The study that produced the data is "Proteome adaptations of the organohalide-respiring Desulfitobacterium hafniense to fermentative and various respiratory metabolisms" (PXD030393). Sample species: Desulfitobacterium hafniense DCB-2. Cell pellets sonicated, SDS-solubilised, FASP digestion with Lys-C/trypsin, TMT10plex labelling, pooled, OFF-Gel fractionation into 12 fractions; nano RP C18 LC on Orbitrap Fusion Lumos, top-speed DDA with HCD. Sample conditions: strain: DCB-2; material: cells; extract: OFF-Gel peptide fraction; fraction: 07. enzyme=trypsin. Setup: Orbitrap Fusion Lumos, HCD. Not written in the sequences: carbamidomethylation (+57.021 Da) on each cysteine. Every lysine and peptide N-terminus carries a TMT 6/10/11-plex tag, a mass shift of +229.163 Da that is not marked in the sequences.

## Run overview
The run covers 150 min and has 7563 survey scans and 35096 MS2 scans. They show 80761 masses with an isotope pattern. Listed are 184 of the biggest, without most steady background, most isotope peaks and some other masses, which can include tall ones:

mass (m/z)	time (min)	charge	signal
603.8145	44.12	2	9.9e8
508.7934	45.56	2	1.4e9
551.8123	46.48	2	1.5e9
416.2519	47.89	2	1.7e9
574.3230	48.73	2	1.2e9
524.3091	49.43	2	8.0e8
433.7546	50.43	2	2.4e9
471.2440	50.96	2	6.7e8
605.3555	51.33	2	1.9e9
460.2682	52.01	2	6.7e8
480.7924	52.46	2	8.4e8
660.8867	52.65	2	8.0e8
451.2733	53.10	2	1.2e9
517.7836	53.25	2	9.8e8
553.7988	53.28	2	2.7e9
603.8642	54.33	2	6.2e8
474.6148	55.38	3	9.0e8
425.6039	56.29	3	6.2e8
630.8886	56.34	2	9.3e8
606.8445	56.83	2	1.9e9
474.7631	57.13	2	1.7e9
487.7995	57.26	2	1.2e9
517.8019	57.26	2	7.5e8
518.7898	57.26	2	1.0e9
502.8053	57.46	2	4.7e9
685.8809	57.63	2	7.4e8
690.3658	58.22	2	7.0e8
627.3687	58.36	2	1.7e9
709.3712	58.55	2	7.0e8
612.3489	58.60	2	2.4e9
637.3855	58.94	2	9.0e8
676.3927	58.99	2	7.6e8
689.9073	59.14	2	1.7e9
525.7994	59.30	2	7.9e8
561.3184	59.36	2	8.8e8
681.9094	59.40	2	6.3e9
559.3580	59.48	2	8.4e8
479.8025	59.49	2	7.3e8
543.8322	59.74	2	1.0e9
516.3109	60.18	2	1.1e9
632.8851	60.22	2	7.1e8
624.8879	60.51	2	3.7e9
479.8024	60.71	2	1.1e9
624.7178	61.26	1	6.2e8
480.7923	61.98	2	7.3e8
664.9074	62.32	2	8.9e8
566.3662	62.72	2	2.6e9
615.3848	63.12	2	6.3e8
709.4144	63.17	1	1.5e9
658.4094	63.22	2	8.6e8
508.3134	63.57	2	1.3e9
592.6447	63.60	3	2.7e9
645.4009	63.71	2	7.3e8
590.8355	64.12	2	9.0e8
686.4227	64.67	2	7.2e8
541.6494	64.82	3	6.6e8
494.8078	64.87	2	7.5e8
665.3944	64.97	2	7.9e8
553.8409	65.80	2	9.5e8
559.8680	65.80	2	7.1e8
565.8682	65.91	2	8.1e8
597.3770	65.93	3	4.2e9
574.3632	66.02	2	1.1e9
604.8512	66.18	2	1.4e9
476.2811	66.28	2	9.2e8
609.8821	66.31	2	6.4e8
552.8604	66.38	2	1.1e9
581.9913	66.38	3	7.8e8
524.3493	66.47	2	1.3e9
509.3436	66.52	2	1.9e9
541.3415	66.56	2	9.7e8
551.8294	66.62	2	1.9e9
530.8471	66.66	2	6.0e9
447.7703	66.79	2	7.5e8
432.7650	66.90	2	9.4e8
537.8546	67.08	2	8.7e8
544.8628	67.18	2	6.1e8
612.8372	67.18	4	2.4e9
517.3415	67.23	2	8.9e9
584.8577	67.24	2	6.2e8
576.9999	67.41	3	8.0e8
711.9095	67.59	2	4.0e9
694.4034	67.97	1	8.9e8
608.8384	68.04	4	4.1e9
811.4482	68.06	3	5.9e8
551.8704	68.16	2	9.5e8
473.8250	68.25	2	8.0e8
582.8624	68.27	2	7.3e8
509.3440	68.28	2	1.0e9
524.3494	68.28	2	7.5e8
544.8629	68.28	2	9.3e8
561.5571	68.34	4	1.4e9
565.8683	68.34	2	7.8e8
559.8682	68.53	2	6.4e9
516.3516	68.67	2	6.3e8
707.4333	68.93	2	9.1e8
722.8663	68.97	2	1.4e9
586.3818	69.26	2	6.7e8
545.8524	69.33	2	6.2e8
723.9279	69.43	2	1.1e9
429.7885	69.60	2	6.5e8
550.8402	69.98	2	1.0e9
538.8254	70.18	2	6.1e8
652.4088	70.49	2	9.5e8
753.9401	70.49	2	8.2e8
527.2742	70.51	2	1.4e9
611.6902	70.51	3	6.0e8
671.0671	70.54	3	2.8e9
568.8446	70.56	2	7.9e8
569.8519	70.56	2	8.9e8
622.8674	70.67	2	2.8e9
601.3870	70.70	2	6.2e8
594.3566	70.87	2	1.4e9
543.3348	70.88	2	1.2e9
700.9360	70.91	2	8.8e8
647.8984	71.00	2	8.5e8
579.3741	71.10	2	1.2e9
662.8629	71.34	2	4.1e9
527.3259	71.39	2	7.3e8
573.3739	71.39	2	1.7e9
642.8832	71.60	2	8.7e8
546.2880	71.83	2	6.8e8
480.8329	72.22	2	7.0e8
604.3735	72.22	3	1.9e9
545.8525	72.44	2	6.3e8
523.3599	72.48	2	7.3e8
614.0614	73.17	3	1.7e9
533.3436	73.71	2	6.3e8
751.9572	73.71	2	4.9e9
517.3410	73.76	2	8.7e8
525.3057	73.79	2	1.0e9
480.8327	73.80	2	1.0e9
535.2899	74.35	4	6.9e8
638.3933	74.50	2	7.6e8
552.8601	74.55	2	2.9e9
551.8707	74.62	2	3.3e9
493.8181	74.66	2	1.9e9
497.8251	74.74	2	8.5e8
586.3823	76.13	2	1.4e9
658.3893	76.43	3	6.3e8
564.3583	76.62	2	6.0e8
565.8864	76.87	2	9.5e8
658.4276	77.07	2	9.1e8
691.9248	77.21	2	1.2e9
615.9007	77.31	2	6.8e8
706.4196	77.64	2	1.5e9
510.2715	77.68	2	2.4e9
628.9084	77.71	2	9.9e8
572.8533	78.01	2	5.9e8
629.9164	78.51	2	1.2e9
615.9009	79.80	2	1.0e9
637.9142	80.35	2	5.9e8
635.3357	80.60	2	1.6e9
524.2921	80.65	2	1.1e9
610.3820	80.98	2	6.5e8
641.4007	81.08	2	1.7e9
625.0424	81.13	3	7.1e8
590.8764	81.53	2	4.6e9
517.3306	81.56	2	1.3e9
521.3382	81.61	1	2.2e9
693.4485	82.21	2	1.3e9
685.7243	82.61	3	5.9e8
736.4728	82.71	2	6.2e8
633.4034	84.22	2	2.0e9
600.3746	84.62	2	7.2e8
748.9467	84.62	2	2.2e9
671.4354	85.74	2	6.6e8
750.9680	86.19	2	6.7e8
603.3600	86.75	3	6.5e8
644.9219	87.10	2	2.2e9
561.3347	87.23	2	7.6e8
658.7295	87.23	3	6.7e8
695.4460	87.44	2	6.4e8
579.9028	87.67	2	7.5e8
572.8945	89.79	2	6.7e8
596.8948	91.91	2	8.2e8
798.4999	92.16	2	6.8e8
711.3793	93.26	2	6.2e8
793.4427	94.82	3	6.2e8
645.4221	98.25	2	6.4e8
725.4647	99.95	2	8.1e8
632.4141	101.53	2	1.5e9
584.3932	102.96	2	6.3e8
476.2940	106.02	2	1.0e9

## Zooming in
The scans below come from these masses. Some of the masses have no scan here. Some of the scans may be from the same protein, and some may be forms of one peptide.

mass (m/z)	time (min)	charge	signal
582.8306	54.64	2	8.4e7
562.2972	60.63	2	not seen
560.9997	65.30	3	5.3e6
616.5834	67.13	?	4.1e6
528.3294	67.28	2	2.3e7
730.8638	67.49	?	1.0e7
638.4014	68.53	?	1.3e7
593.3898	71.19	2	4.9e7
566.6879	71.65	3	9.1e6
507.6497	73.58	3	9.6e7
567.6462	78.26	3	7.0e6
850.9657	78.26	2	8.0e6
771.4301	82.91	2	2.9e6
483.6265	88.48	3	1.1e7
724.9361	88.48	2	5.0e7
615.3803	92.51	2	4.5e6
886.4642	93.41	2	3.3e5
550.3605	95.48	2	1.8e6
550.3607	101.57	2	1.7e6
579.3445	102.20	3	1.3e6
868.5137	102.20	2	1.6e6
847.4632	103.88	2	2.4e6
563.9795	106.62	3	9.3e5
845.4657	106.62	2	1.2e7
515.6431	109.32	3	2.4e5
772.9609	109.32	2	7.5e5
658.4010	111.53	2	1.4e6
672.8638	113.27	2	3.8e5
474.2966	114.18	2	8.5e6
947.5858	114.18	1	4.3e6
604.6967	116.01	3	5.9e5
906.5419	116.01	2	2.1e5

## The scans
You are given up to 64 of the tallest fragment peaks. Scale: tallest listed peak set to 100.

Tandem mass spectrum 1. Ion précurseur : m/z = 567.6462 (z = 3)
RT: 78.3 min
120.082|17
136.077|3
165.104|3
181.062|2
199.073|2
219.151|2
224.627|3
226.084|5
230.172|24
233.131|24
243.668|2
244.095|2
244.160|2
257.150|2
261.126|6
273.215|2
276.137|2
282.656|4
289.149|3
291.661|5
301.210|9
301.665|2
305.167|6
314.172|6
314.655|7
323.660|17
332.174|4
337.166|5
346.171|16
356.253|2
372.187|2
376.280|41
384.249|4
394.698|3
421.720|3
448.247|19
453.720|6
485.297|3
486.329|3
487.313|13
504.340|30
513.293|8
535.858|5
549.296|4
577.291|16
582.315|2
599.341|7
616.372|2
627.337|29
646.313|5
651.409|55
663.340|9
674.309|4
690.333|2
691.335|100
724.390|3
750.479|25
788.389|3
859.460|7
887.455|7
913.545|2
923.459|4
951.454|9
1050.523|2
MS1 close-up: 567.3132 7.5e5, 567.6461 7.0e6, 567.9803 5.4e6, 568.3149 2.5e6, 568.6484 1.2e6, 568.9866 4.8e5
Ion assignments: y1 376.280; y2 504.340; y3 651.409; y4 750.479; y5 913.545; b1 301.210; b2 448.247; b3 577.291; b4 691.335; b5 788.389; b6 951.454; b7 1050.523; y2-H2O 486.329; y2-NH3 487.313; y2-NH3^2 244.160; b2-CH4SO 384.249; b3-CH4SO 513.293; b4-CH4SO 627.337; b4-NH3 674.309; b5-CH4SO 724.390; b6-CH4SO 887.455; a1 273.215; a3 549.296; a4 663.340; a6 923.459; internal EN-H2O 226.084; internal PY-CO 233.131; internal EN 244.095; internal PY 261.126; internal FQ 276.137; imm. F 120.082; imm. Y 136.077; cleaved tag 230.172
Sequence: AM(+15.99)ENPYVFQK
How sure: 99%
Could also be: none
Protein: Phosphoglucosamine mutase (glmM, Q24NW7)

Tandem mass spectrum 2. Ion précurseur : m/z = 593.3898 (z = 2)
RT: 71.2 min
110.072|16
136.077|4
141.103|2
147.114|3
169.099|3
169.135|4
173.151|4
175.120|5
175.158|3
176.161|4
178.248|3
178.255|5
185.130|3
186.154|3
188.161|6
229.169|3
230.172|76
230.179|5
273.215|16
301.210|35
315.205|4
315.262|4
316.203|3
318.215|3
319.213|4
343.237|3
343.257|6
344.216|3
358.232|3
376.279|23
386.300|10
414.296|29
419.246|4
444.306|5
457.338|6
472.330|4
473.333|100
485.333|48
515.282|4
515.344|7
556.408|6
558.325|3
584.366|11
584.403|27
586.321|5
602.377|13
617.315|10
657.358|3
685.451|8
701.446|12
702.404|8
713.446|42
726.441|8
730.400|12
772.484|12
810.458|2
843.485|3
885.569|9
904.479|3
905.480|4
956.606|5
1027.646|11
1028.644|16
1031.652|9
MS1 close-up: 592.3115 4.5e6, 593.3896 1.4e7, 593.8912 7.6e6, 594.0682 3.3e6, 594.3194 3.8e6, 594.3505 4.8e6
Ion assignments: y1 376.279; y2 473.333; y3 602.377; y4 701.446; y5 772.484; y6 885.569; b1 301.210; b2 414.296; b3 485.333; b4 584.403; b5 713.446; y3-H2O 584.366; a1 273.215; a2 386.300; a3 457.338; a4 556.408; a5 685.451; internal LA 185.130; cleaved tag 230.172
Sequence: ALAVEPK
How sure: 99%
Could also be: none
Protein: Oligopeptide/dipeptide ABC transporter, ATPase subunit (Dhaf_0457, B8G201)

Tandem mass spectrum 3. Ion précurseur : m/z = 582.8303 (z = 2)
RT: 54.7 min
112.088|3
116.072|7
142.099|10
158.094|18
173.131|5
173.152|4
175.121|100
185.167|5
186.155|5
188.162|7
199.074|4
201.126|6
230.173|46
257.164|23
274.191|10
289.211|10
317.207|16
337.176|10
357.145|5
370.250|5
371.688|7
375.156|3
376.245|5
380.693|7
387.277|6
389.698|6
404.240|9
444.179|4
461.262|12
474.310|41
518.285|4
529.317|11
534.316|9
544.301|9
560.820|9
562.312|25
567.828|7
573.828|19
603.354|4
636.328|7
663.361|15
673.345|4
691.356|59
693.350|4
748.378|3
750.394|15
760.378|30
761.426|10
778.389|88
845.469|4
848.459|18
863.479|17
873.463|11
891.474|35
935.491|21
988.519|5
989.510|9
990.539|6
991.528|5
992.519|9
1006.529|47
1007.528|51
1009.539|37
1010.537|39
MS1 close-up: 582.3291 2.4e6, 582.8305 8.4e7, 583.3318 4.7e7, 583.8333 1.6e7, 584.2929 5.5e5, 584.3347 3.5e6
Ion assignments: y1 175.121; y2 274.191; y3 387.277; y4 474.310; y5 603.354; y7 761.426; y8 848.459; b1 317.207; b2 404.240; b3 461.262; b4 562.312; b5 691.356; b6 778.389; b7 891.474; b8 990.539; y1-NH3 158.094; y2-NH3 257.164; y3-NH3 370.250; b4-H2O 544.301; b5-H2O 673.345; b6-H2O 760.378; b7-H2O 873.463; a1 289.211; a2 376.245; a4 534.316; a5 663.361; a6 750.394; a7 863.479; p-H2O^2 573.828; internal SL-CO 173.131; internal SL 201.126; internal SGTE 375.156; imm. R-NH3 112.088; cleaved tag 230.173
Sequence: SSGTESLVR
How sure: 99%
Could also be: none
Protein: Phosphoglucosamine mutase (glmM, Q24NW7)

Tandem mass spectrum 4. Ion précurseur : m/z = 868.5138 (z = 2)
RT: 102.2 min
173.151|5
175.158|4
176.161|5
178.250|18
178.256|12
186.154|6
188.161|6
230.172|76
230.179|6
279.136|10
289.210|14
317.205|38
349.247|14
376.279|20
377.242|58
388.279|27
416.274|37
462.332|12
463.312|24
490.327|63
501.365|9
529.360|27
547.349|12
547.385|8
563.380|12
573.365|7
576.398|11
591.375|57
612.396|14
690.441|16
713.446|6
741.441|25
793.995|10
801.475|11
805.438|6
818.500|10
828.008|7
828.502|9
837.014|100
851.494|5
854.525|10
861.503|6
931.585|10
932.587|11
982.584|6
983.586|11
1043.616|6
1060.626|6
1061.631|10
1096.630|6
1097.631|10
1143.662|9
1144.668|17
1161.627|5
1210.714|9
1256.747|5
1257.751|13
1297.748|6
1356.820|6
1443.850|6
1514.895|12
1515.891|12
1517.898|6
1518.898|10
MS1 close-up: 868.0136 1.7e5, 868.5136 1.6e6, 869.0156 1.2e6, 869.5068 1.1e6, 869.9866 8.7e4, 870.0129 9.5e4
Ion assignments: y1 376.279; y2 463.312; y3 576.398; y4 690.441; y5 818.500; y6 931.585; y7 1060.626; b1 317.205; b2 416.274; b3 529.360; b5 805.438; y5-NH3 801.475; y8-CH4SO 1143.662; y9-CH4SO 1256.747; b4-CH4SO 612.396; b5-CH4SO 741.441; b6-CH4SO 854.525; b7-CH4SO 982.584; b8-CH4SO 1096.630; a1 289.210; a2 388.279; a3 501.365; cleaved tag 230.172; y6 iso1 932.587
Sequence: SVLM(+15.99)EIQNLSK
How sure: 99%
Could also be: none
Protein: Oligopeptide/dipeptide ABC transporter, ATPase subunit (Dhaf_0457, B8G201)

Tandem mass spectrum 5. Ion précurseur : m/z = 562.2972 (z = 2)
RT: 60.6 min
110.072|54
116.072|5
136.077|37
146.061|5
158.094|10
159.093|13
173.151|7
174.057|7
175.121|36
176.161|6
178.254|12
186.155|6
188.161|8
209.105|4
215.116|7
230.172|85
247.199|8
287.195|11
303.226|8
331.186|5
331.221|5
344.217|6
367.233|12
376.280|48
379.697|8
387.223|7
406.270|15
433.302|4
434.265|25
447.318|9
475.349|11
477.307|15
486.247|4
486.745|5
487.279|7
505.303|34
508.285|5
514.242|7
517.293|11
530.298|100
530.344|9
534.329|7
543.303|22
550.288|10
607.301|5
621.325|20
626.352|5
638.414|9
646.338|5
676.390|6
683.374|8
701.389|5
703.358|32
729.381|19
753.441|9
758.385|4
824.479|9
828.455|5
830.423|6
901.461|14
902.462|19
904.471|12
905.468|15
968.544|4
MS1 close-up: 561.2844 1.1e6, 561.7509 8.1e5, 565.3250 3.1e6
Ion assignments: y1 175.121; y4 517.293; y5 646.338; b1 331.221; b3 607.301; y1-NH3 158.094; y2-NH3 215.116; b3-CH4SO 543.303; b4-CH4SO 729.381; b5-CH4SO 828.455; a1 303.226; p-CH4SO^2 530.298; imm. W 159.093; cleaved tag 230.172
Sequence: TM(+15.99)EWVGR
How sure: 90%
Could also be: none
Protein: Radical SAM core domain-containing protein (Dhaf_1335, B8G273)

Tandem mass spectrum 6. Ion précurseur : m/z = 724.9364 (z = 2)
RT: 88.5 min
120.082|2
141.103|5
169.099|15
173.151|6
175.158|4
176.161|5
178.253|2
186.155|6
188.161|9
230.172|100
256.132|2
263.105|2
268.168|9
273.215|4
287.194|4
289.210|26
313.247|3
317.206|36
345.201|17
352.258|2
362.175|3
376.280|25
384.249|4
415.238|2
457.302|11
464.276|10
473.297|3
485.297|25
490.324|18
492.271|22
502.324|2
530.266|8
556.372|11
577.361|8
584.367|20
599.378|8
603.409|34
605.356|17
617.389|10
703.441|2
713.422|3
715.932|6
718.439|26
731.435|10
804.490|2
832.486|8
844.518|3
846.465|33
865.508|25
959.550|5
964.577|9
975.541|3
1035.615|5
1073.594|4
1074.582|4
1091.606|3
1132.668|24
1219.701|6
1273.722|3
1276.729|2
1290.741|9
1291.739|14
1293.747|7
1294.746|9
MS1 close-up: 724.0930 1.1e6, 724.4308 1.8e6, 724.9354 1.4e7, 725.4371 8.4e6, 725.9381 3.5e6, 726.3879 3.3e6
Ion assignments: y1 376.280; y2 490.324; y3 603.409; y4 718.439; y5 865.508; y6 964.577; y7 1035.615; y8 1132.668; b1 317.206; b3 485.297; b4 584.367; b5 731.435; b6 846.465; b7 959.550; b8 1073.594; y2-NH3 473.297; b5-H2O 713.422; a1 289.210; a3 457.302; a4 556.372; a5 703.441; p-H2O^2 715.932; internal PA-CO 141.103; internal PA 169.099; internal FD 263.105; internal PAV 268.168; internal VFD 362.175; internal PAVF 415.238; internal PAVFD 530.266; imm. F 120.082; cleaved tag 230.172
Sequence: SPAVFDLNK
How sure: 99%
Could also be: none
Protein: Glutamate--tRNA ligase (gltX, Q250Q8)

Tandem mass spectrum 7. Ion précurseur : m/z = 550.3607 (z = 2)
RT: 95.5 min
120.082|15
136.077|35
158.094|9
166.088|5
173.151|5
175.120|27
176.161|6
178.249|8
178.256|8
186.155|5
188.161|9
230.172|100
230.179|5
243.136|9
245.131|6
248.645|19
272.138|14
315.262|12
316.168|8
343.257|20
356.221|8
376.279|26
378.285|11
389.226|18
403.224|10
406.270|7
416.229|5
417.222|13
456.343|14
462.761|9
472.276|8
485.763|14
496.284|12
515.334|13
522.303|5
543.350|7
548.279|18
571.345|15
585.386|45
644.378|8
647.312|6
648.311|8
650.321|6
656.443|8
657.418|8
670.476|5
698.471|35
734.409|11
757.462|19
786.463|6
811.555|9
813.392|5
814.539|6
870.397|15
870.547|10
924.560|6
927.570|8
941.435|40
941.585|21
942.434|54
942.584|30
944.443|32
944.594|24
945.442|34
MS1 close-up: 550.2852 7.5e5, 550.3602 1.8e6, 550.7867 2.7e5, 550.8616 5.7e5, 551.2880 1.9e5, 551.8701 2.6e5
Ion assignments: y1 175.120; y4 515.334; y5 644.378; y6 757.462; b1 343.257; b2 456.343; b3 585.386; b4 698.471; b5 811.555; y1-NH3 158.094; y2-NH3 272.138; a1 315.262; a4 670.476; internal LEI 356.221; cleaved tag 230.172
Sequence: LLEILNR
How sure: 80%
Could also be: LIELINR 15%
Protein: Transcriptional regulator, MarR family (Dhaf_1651, B8FPH2)

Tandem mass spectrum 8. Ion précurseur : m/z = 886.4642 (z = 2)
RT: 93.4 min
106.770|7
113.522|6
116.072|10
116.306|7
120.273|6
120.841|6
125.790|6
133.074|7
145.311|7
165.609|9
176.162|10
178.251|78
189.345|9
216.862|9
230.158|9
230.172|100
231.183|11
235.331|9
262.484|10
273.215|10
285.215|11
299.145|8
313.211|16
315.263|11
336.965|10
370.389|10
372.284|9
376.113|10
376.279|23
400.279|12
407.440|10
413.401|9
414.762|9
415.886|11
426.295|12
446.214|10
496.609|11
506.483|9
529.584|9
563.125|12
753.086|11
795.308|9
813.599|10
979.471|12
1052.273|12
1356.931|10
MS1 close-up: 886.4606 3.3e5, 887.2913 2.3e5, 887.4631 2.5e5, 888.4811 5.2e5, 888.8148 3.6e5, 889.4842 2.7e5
Ion assignments: -
Sequence: not identified

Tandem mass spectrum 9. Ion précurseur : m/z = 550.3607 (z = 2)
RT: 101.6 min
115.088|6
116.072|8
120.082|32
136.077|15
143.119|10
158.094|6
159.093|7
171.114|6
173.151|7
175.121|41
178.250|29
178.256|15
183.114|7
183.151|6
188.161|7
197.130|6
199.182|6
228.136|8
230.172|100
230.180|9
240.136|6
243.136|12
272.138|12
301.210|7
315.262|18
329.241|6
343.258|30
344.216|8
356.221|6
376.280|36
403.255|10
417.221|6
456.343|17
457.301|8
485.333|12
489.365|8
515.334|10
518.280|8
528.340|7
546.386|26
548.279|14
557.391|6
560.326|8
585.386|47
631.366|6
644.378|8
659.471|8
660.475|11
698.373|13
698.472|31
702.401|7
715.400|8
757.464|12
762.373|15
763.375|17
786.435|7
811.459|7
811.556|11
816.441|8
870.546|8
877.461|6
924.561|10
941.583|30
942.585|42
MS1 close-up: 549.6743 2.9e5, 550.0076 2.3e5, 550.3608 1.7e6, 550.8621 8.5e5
Ion assignments: y1 175.121; y4 515.334; y5 644.378; y6 757.464; b1 343.258; b2 456.343; b3 585.386; b4 698.472; b5 811.556; y1-NH3 158.094; y2-NH3 272.138; a1 315.262; a3 557.391; internal LEI 356.221; cleaved tag 230.172
Sequence: LLEILNR
How sure: 80%
Could also be: LIELINR 15%
Protein: Transcriptional regulator, MarR family (Dhaf_1651, B8FPH2)

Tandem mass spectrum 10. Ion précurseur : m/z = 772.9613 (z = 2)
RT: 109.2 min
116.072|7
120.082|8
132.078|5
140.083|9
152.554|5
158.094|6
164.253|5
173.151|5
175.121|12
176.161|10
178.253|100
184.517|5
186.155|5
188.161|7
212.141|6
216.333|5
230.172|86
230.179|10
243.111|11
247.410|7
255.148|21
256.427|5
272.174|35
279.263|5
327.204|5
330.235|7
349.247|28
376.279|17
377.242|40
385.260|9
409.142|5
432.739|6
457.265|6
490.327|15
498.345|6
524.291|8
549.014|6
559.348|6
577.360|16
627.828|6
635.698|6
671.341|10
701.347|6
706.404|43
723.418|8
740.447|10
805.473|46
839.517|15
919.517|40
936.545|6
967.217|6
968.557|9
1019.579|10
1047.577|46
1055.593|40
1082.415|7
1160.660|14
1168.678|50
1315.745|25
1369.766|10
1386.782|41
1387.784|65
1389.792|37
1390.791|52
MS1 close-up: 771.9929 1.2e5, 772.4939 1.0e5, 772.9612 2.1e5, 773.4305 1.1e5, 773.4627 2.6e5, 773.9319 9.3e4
Ion assignments: y1 175.121; y2 272.174; y3 385.260; y4 498.345; y6 740.447; y7 839.517; y8 968.557; y9 1055.593; y10 1168.678; b1 377.242; b2 490.327; b3 577.360; b4 706.404; b5 805.473; b6 919.517; b7 1047.577; b8 1160.660; y1-NH3 158.094; y2-NH3 255.148; y6-NH3 723.418; b3-H2O 559.348; a1 349.247; a7 1019.579; internal NQ 243.111; imm. F 120.082; cleaved tag 230.172
Sequence: FLSEVNQIIPR
How sure: 99%
Could also be: none
Protein: Teichoic acid D-alanyltransferase (Dhaf_0166, B8FZF1)

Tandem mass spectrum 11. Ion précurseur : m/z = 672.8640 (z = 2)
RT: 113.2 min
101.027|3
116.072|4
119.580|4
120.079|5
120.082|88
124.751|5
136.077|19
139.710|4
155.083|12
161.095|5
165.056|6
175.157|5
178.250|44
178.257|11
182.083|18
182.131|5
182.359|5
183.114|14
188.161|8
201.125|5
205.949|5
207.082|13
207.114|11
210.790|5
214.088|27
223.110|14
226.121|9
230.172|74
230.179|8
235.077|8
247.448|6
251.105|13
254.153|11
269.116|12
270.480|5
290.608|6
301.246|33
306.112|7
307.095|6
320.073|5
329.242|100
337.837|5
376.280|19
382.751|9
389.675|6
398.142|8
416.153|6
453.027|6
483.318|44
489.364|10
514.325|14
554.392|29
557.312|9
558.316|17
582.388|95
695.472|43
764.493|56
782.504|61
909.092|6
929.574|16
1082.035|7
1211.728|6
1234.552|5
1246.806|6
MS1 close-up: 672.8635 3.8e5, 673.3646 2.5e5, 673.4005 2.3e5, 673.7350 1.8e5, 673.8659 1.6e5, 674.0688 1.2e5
Ion assignments: y1 182.083; y2 269.116; y3 416.153; b1 329.242; b3 483.318; b4 582.388; b5 695.472; b6 782.504; b7 929.574; y2-H2O 251.105; y3-H2O 398.142; b6-H2O 764.493; a1 301.246; a4 554.392; internal PG 155.083; internal LS-H2O 183.114; internal LS 201.125; internal M(+15.99)S-CO 207.082; internal M(+15.99)S 235.077; internal PGV 254.153; imm. F 120.082; imm. Y 136.077; cleaved tag 230.172
Sequence: VPGVLSFM(+15.99)SY
How sure: 99%
Could also be: none
Protein: Cytochrome bd ubiquinol oxidase subunit I (Dhaf_1310, B8G248)

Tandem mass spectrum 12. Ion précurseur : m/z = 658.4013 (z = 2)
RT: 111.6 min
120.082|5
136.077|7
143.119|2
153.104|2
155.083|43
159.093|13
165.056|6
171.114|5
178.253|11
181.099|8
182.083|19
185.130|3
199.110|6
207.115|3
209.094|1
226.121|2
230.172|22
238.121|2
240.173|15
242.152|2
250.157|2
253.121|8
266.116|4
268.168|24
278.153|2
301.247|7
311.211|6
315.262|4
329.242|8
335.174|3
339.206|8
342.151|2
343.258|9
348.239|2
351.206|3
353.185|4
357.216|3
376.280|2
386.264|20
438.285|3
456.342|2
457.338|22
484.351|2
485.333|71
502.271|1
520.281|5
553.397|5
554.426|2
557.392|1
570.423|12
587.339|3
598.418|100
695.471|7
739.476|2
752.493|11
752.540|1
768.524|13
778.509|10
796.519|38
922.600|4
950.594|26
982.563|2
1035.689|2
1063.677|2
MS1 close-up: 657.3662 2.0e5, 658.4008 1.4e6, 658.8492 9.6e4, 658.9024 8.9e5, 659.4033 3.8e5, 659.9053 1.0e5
Ion assignments: y1 182.083; y2 253.121; y5 520.281; b1 329.242; b2 386.264; b3 485.333; b4 598.418; b5 695.471; b6 796.519; b8 950.594; b9 1063.677; b6-H2O 778.509; a1 301.247; a3 457.338; a4 570.423; a6 768.524; a8 922.600; a9 1035.689; internal GI-CO 143.119; internal PG 155.083; internal GI 171.114; internal PT-H2O 181.099; internal IA 185.130; internal PT 199.110; internal GIA 242.152; internal PGI 268.168; internal PGIA 339.206; internal PTPG 353.185; imm. Y 136.077; cleaved tag 230.172
Sequence: VGVLPTPGIAY
How sure: 99%
Could also be: none
Protein: Phosphoglucosamine mutase (glmM, Q24NW7)

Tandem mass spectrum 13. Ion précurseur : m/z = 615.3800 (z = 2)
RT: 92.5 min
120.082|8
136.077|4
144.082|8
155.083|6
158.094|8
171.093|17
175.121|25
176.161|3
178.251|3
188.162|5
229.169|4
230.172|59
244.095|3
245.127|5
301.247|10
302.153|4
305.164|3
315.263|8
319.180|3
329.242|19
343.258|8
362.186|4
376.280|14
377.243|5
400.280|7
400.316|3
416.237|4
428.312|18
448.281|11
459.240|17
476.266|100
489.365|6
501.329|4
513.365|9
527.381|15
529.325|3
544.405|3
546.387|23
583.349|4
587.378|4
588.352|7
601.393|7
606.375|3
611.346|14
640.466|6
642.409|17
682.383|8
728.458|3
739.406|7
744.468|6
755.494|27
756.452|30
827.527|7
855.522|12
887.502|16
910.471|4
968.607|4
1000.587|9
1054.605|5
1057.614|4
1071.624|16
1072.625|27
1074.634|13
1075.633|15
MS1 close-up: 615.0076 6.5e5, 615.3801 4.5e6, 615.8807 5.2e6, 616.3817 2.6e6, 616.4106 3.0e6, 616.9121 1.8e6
Ion assignments: y1 175.121; y5 588.352; y8 887.502; b1 343.258; b2 400.280; b3 513.365; b4 642.409; b5 756.452; b6 855.522; b7 968.607; y1-NH3 158.094; y2-NH3 245.127; a1 315.263; a5 728.458; a6 827.527; p-H2O^2 606.375; cleaved tag 230.172
Sequence: LGLENVLSR
How sure: 99%
Could also be: none
Protein: Glutamate--tRNA ligase (gltX, Q250Q8)

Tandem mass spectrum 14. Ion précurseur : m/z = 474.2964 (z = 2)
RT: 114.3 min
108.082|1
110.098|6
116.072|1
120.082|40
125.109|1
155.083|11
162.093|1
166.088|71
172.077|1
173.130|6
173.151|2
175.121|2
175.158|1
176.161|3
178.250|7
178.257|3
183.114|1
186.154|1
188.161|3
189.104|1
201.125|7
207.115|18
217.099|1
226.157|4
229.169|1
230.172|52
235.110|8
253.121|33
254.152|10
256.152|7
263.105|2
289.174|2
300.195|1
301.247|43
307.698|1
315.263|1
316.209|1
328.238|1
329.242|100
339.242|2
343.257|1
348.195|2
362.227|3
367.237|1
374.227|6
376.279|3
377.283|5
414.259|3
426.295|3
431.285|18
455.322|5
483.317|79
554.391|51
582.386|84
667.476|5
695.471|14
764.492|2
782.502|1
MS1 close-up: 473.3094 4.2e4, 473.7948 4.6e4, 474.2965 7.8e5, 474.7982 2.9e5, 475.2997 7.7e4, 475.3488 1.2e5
Against scan 11, this peptide measures about 397.14 Da lighter. The peaks in common include that scan's b1, b3, b4, b5 and b6.
Ion assignments: y1 166.088; y2 253.121; b1 329.242; b2 426.295; b3 483.317; b4 582.386; b5 695.471; b6 782.502; y2-H2O 235.110; y3-H2O 348.195; b6-H2O 764.492; a1 301.247; a3 455.322; a4 554.391; a5 667.476; internal PG 155.083; internal LS-CO 173.130; internal LS-H2O 183.114; internal LS 201.125; internal PGV 254.152; internal VLS 300.195; internal PGVL 367.237; imm. F 120.082; cleaved tag 230.172
Sequence: VPGVLSF
How sure: 98%
Could also be: none
Protein: Cytochrome bd ubiquinol oxidase subunit I (Dhaf_1310, B8G248)

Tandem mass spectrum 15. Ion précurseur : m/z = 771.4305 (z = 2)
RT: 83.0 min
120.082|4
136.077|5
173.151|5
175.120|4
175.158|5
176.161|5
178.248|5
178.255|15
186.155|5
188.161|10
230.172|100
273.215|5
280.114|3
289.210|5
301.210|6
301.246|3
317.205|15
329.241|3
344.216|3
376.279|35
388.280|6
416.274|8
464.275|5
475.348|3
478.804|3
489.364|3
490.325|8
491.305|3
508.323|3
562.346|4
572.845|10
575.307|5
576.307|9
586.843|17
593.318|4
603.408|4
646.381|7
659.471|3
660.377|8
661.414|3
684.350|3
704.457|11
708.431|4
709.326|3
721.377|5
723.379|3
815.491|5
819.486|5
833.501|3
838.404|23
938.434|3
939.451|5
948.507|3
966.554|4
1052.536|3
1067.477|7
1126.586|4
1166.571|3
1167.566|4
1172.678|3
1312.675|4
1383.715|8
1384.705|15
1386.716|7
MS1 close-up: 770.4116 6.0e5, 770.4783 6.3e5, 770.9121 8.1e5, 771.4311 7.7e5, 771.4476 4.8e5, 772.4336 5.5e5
Ion assignments: y1 376.279; y2 490.325; y3 603.408; y4 704.457; y5 819.486; y6 966.554; y7 1126.586; b1 317.205; b2 416.274; b3 576.307; b4 723.379; b5 838.404; b6 939.451; b7 1052.536; b8 1166.571; y4-NH3^2 344.216; a1 289.210; a2 388.280; imm. F 120.082; cleaved tag 230.172; b8 iso1 1167.566
Sequence: SVCFDTLNK
How sure: 99%
Could also be: none
Protein: DEAD/DEAH box helicase domain protein (Dhaf_3073, B8G035)
Probably mixed in: AYEQINAFK, 2+, precursor 771.45. Ions: b2 464.275; b3 593.318; y4 708.431; b4 721.377; b6 948.507

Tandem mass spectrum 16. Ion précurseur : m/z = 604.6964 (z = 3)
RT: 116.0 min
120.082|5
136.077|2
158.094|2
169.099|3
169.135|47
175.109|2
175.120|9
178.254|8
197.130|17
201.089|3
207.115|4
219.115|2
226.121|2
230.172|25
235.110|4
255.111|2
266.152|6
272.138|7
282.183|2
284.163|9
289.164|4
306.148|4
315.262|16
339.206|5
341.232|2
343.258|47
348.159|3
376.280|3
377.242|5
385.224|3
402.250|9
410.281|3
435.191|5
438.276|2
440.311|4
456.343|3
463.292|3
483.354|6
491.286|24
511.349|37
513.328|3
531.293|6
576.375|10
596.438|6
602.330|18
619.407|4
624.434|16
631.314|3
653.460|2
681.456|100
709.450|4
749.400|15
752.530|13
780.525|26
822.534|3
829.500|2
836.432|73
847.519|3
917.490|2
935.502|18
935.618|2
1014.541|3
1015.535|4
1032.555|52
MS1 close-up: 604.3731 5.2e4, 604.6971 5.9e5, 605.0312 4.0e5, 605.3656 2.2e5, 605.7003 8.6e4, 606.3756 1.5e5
Ion assignments: y1 175.120; y2 289.164; y3 402.250; y4 531.293; y4^2 266.152; y5 602.330; y6 749.400; y7 836.432; y8 935.502; y9 1032.555; b1 343.258; b2 440.311; b3 511.349; b4 624.434; b5 681.456; b6 780.525; y1-NH3 158.094; y2-NH3 272.138; y3-NH3 385.224; y8-H2O 917.490; y9-H2O 1014.541; y9-NH3 1015.535; a1 315.262; a3 483.354; a4 596.438; a5 653.460; a6 752.530; internal PA 169.099; internal VP-CO 169.135; internal VP 197.130; internal AE 201.089; internal SF-CO 207.115; internal FA 219.115; internal SF 235.110; internal PAL 282.183; internal PVS 284.163; internal SFA 306.148; internal PALG 339.206; internal FAE 348.159; internal SFAE 435.191; internal PALGV 438.276; internal PVSFAE 631.314; imm. F 120.082; cleaved tag 230.172
Sequence: LPALGVPVSFAEINR
How sure: 99%
Could also be: none
Protein: Pyruvate phosphate dikinase PEP/pyruvate-binding (Dhaf_1046, B8FZN2)

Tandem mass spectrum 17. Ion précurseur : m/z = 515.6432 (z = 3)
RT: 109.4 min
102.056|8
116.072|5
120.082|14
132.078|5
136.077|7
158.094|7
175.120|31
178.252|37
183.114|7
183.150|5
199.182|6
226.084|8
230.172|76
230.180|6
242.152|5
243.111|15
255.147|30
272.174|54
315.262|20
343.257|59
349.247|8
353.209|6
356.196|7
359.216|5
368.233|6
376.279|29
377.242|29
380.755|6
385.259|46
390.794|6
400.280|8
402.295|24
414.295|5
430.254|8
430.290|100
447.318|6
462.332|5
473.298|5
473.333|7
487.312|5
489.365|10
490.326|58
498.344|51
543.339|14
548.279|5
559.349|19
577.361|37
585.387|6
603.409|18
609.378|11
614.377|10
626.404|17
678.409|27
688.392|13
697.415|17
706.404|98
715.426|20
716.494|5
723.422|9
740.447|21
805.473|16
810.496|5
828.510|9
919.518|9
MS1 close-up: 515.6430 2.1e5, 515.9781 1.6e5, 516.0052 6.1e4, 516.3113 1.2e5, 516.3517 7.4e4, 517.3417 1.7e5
Same neutral mass as scan 10, in a different charge state and at about the same time. Recurring here: that scan's b4, b5, b6, y1, y2, y3, y4 and y6.
Ion assignments: y1 175.120; y2 272.174; y3 385.259; y4 498.344; y5 626.404; y6 740.447; b1 377.242; b2 490.326; b3 577.361; b4 706.404; b5 805.473; b6 919.518; y1-NH3 158.094; y2-NH3 255.147; y3-NH3 368.233; y5-NH3 609.378; y6-NH3 723.422; b3-H2O 559.349; b4-H2O 688.392; a1 349.247; a2 462.332; a4 678.409; internal QI 242.152; internal NQ 243.111; internal NQI 356.196; imm. E 102.056; imm. F 120.082; cleaved tag 230.172
Sequence: FLSEVNQIIPR
How sure: 99%
Could also be: none
Protein: Teichoic acid D-alanyltransferase (Dhaf_0166, B8FZF1)

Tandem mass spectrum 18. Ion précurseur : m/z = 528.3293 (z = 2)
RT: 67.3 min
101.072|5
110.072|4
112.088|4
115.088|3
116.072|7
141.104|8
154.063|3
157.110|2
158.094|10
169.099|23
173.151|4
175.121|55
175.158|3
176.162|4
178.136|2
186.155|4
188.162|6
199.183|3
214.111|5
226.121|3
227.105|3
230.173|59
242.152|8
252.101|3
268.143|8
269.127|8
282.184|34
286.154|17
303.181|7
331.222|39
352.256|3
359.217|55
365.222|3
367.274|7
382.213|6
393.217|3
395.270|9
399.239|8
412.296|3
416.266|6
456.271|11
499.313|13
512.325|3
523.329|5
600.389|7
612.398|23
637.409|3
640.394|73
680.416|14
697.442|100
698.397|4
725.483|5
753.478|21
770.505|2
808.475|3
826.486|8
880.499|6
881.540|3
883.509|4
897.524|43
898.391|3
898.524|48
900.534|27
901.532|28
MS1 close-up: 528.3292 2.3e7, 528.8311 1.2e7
Ion assignments: y1 175.121; y2 303.181; y3 416.266; y5 600.389; y6 697.442; b1 359.217; b2 456.271; b4 640.394; b5 753.478; b6 881.540; y1-H2O 157.110; y1-NH3 158.094; y2-NH3 286.154; y3-NH3 399.239; y4-NH3 512.325; y6-NH3 680.416; a1 331.222; a3 499.313; a4 612.398; a5 725.483; internal PA-CO 141.104; internal PA 169.099; internal LQ 242.152; internal PAL 282.184; internal PALL 395.270; internal PALLQ 523.329; imm. Q 101.072; imm. R-NH3 112.088; cleaved tag 230.173
Sequence: EPALLQR
How sure: 98%
Could also be: none
Protein: DEAD/DEAH box helicase domain protein (Dhaf_3073, B8G035)

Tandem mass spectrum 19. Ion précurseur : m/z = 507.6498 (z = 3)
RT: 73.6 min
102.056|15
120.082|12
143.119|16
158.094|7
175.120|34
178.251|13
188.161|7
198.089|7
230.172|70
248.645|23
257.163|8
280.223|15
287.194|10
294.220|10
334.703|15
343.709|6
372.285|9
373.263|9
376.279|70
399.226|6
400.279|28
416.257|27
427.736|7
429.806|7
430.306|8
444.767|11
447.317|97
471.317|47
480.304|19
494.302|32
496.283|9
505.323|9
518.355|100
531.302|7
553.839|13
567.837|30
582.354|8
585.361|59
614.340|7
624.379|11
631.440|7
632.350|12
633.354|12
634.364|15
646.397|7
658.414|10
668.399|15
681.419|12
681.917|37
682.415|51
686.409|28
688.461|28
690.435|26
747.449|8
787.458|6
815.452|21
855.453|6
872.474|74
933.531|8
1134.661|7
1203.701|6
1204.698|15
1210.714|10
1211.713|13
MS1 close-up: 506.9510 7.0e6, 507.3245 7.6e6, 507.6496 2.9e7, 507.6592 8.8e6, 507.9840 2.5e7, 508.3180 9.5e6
Ion assignments: y1 175.120; y6 690.435; b1^2 294.220; b3^2 416.257; b4^2 444.767; b5^2 494.302; b6 1134.661; b6^2 567.837; b7^2 624.379; y1-NH3 158.094; y2-NH3 257.163; y7-H2O 787.458; imm. E 102.056; imm. F 120.082; cleaved tag 230.172
Sequence: KEDGVFIVR
How sure: 99%
Could also be: none
Protein: Glutamate--tRNA ligase (gltX, Q250Q8)

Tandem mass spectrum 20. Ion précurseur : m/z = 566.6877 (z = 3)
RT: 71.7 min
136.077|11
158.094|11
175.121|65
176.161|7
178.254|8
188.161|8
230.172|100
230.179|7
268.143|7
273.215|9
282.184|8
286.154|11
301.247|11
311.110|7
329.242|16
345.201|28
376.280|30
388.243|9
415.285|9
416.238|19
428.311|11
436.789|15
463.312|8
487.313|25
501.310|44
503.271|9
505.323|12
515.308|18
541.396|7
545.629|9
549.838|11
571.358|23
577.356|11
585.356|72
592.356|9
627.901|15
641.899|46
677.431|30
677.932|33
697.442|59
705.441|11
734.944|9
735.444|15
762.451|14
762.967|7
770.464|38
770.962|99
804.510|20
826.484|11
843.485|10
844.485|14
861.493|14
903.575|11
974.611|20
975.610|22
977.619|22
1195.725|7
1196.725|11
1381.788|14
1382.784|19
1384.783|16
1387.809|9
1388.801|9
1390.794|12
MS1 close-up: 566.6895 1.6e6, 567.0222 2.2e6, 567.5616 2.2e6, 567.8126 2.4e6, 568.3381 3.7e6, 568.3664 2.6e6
Ion assignments: y1 175.121; y6 697.442; y7 826.484; y10^2 677.431; b1 345.201; b2 416.238; b3 515.308; b4^2 436.789; b5^2 501.310; b6^2 549.838; b7^2 585.356; b8^2 641.899; y1-NH3 158.094; y2-NH3 286.154; a2 388.243; a3 487.313; internal PAL 282.184; cleaved tag 230.172; y10^2 iso1 677.932
Sequence: DAVKEPALLQR
How sure: 99%
Could also be: none
Protein: DEAD/DEAH box helicase domain protein (Dhaf_3073, B8G035)

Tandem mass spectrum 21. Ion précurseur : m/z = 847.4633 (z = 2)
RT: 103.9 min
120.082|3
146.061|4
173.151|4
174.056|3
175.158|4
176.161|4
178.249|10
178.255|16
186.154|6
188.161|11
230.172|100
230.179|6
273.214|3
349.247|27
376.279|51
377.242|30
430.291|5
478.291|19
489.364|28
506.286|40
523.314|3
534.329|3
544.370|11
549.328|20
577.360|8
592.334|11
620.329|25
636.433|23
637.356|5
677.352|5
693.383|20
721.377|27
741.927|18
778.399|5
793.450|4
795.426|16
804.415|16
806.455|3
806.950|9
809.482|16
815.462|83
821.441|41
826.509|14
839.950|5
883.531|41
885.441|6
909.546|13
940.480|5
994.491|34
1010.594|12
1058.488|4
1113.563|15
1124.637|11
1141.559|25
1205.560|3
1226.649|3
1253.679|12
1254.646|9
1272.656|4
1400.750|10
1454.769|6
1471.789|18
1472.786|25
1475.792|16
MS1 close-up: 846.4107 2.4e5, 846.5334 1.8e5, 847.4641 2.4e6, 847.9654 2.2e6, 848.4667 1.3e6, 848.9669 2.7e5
Ion assignments: y1 376.279; y2 489.364; y3 636.433; y4 826.509; b1 377.242; b2 506.286; b3 620.329; b4 721.377; b6 1058.488; b7 1205.560; y4-NH3 809.482; y5-CH4SO 909.546; y6-CH4SO 1010.594; y7-CH4SO 1124.637; y8-CH4SO 1253.679; b5-CH4SO 804.415; b6-CH4SO 994.491; b7-CH4SO 1141.559; b8-CH4SO 1254.646; a1 349.247; a2 478.291; a3 592.334; a4 693.383; p-CH4SO^2 815.462; imm. F 120.082; cleaved tag 230.172
Sequence: FENTM(+15.99)W(+3.99)FLK
How sure: 90%
Could also be: none
Protein: Cytochrome bd ubiquinol oxidase subunit I (Dhaf_1310, B8G248)

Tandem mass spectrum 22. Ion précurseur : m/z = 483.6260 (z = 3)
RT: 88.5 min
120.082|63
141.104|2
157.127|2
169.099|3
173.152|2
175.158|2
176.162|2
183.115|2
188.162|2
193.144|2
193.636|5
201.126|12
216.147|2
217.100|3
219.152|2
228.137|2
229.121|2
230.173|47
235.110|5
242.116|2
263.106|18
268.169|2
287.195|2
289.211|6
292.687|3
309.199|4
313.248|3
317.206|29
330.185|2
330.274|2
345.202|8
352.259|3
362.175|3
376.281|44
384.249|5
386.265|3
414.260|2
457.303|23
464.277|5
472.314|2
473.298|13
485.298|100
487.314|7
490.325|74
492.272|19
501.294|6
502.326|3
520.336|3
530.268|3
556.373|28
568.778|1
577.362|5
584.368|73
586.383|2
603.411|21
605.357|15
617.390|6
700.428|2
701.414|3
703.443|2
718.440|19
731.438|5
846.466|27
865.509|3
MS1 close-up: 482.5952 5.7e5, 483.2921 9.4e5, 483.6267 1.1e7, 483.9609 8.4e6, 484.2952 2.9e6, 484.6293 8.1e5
Same neutral mass as scan 6, at another charge and at about the same time. Shared peaks include scan 6's b4, b5, b6, y1, y2, y3, y4 and y5.
Ion assignments: y1 376.281; y2 490.325; y3 603.411; y4 718.440; y5 865.509; b1 317.206; b2 414.260; b3 485.298; b4 584.368; b5 731.438; b6 846.466; y2-H2O 472.314; y2-NH3 473.298; y3-NH3 586.383; y4-H2O 700.428; y4-NH3 701.414; a1 289.211; a2 386.265; a3 457.303; a4 556.373; a5 703.443; internal PA-CO 141.104; internal PA 169.099; internal DL-CO 201.126; internal LN 228.137; internal DL 229.121; internal FD-CO 235.110; internal FD 263.106; internal PAV 268.169; internal VFD 362.175; internal PAVFD 530.268; imm. F 120.082; cleaved tag 230.173
Sequence: SPAVFDLNK
How sure: 99%
Could also be: none
Protein: Glutamate--tRNA ligase (gltX, Q250Q8)

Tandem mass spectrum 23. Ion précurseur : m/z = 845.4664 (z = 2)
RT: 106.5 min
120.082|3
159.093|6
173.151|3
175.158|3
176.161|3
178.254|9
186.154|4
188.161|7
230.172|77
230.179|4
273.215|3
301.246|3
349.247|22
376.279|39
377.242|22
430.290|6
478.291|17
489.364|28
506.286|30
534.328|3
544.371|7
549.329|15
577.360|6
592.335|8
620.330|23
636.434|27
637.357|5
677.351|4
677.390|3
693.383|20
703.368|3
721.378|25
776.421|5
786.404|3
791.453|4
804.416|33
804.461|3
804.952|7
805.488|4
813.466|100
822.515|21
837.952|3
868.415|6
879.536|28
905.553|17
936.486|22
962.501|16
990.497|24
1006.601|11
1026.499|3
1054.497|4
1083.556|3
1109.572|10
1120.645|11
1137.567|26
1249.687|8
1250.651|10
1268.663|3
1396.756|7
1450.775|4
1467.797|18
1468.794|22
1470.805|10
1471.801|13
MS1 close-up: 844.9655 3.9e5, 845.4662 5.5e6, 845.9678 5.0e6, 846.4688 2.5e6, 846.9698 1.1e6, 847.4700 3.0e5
Relative to scan 21, this peptide measures about 3.99 Da lighter. The peaks in common include that scan's b1, b2, b3, b4, y1, y2 and y3. Shifted by that mass: scan 21's b6 to 1054.497, y4 to 822.515.
Ion assignments: y1 376.279; y2 489.364; y3 636.434; y4 822.515; b1 377.242; b2 506.286; b3 620.330; b4 721.378; b5 868.415; b6 1054.497; y4-NH3 805.488; y5-CH4SO 905.553; y6-CH4SO 1006.601; y7-CH4SO 1120.645; y8-CH4SO 1249.687; b4-H2O 703.368; b5-CH4SO 804.416; b6-CH4SO 990.497; b7-CH4SO 1137.567; b8-CH4SO 1250.651; a1 349.247; a2 478.291; a3 592.335; a4 693.383; a6 1026.499; p-CH4SO^2 813.466; imm. F 120.082; imm. W 159.093; cleaved tag 230.172
Sequence: FENTM(+15.99)WFLK
How sure: 99%
Could also be: none
Protein: Cytochrome bd ubiquinol oxidase subunit I (Dhaf_1310, B8G248)

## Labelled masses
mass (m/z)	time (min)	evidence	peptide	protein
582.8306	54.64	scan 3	SSGTESLVR	glmM
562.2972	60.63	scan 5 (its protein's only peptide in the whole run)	TM(+15.99)EWVGR	Radical SAM core domain-containing protein (B8G273) (rests on one peptide)
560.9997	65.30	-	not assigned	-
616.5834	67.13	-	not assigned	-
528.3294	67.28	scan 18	EPALLQR	DEAD/DEAH box helicase domain protein (B8G035)
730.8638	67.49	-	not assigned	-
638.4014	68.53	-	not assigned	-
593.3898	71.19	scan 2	ALAVEPK	Oligopeptide/dipeptide ABC transporter, ATPase subunit (B8G201)
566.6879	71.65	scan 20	DAVKEPALLQR	DEAD/DEAH box helicase domain protein (B8G035)
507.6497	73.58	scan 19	KEDGVFIVR	gltX
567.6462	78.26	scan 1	AM(+15.99)ENPYVFQK	glmM
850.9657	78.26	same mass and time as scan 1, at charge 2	AM(+15.99)ENPYVFQK	glmM
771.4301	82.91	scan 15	SVCFDTLNK	DEAD/DEAH box helicase domain protein (B8G035)
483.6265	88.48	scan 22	SPAVFDLNK	gltX
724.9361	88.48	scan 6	SPAVFDLNK	gltX
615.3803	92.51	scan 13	LGLENVLSR	gltX
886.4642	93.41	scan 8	not assigned	-
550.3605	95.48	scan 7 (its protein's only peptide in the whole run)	LLEILNR (I or L uncertain)	Transcriptional regulator, MarR family (B8FPH2) (rests on one peptide)
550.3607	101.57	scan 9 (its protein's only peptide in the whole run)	LLEILNR (I or L uncertain)	Transcriptional regulator, MarR family (B8FPH2) (rests on one peptide)
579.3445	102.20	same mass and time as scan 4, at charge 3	SVLM(+15.99)EIQNLSK	Oligopeptide/dipeptide ABC transporter, ATPase subunit (B8G201)
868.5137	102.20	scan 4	SVLM(+15.99)EIQNLSK	Oligopeptide/dipeptide ABC transporter, ATPase subunit (B8G201)
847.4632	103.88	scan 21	FENTM(+15.99)W(+3.99)FLK	Cytochrome bd ubiquinol oxidase subunit I (B8G248)
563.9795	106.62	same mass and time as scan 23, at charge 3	FENTM(+15.99)WFLK	Cytochrome bd ubiquinol oxidase subunit I (B8G248)
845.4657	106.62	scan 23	FENTM(+15.99)WFLK	Cytochrome bd ubiquinol oxidase subunit I (B8G248)
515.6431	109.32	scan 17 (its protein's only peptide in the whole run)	FLSEVNQIIPR	Teichoic acid D-alanyltransferase (B8FZF1) (rests on one peptide)
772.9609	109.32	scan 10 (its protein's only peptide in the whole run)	FLSEVNQIIPR	Teichoic acid D-alanyltransferase (B8FZF1) (rests on one peptide)
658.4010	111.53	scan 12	VGVLPTPGIAY	glmM
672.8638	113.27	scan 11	VPGVLSFM(+15.99)SY	Cytochrome bd ubiquinol oxidase subunit I (B8G248)
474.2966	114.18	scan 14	VPGVLSF	Cytochrome bd ubiquinol oxidase subunit I (B8G248)
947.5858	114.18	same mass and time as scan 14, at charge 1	VPGVLSF	Cytochrome bd ubiquinol oxidase subunit I (B8G248)
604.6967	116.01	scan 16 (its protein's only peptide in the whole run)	LPALGVPVSFAEINR	Pyruvate phosphate dikinase PEP/pyruvate-binding (B8FZN2) (rests on one peptide)
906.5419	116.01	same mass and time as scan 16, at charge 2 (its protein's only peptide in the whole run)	LPALGVPVSFAEINR	Pyruvate phosphate dikinase PEP/pyruvate-binding (B8FZN2) (rests on one peptide)

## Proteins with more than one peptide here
- Scans 1, 3 and 12: 3 peptides of Phosphoglucosamine mutase (glmM, Q24NW7). These scans cover residues 74-84, 383-392 and 410-418 of its 445 residues.
- Scans 2 and 4: 2 peptides of Oligopeptide/dipeptide ABC transporter, ATPase subunit (Dhaf_0457, B8G201). These scans cover residues 2-12 and 168-174 of its 321 residues.
- Scans 6, 13, 19 and 22: 3 peptides of Glutamate--tRNA ligase (gltX, Q250Q8). These scans cover residues 31-39, 307-315 and 468-476 of its 488 residues.
- Scans 11, 14, 21 and 23: 3 peptides of Cytochrome bd ubiquinol oxidase subunit I (Dhaf_1310, B8G248). These scans cover residues 284-293 and 356-364 of its 462 residues.
- Scans 15, 18 and 20: 3 peptides of DEAD/DEAH box helicase domain protein (Dhaf_3073, B8G035). These scans cover residues 360-368 and 734-744 of its 762 residues.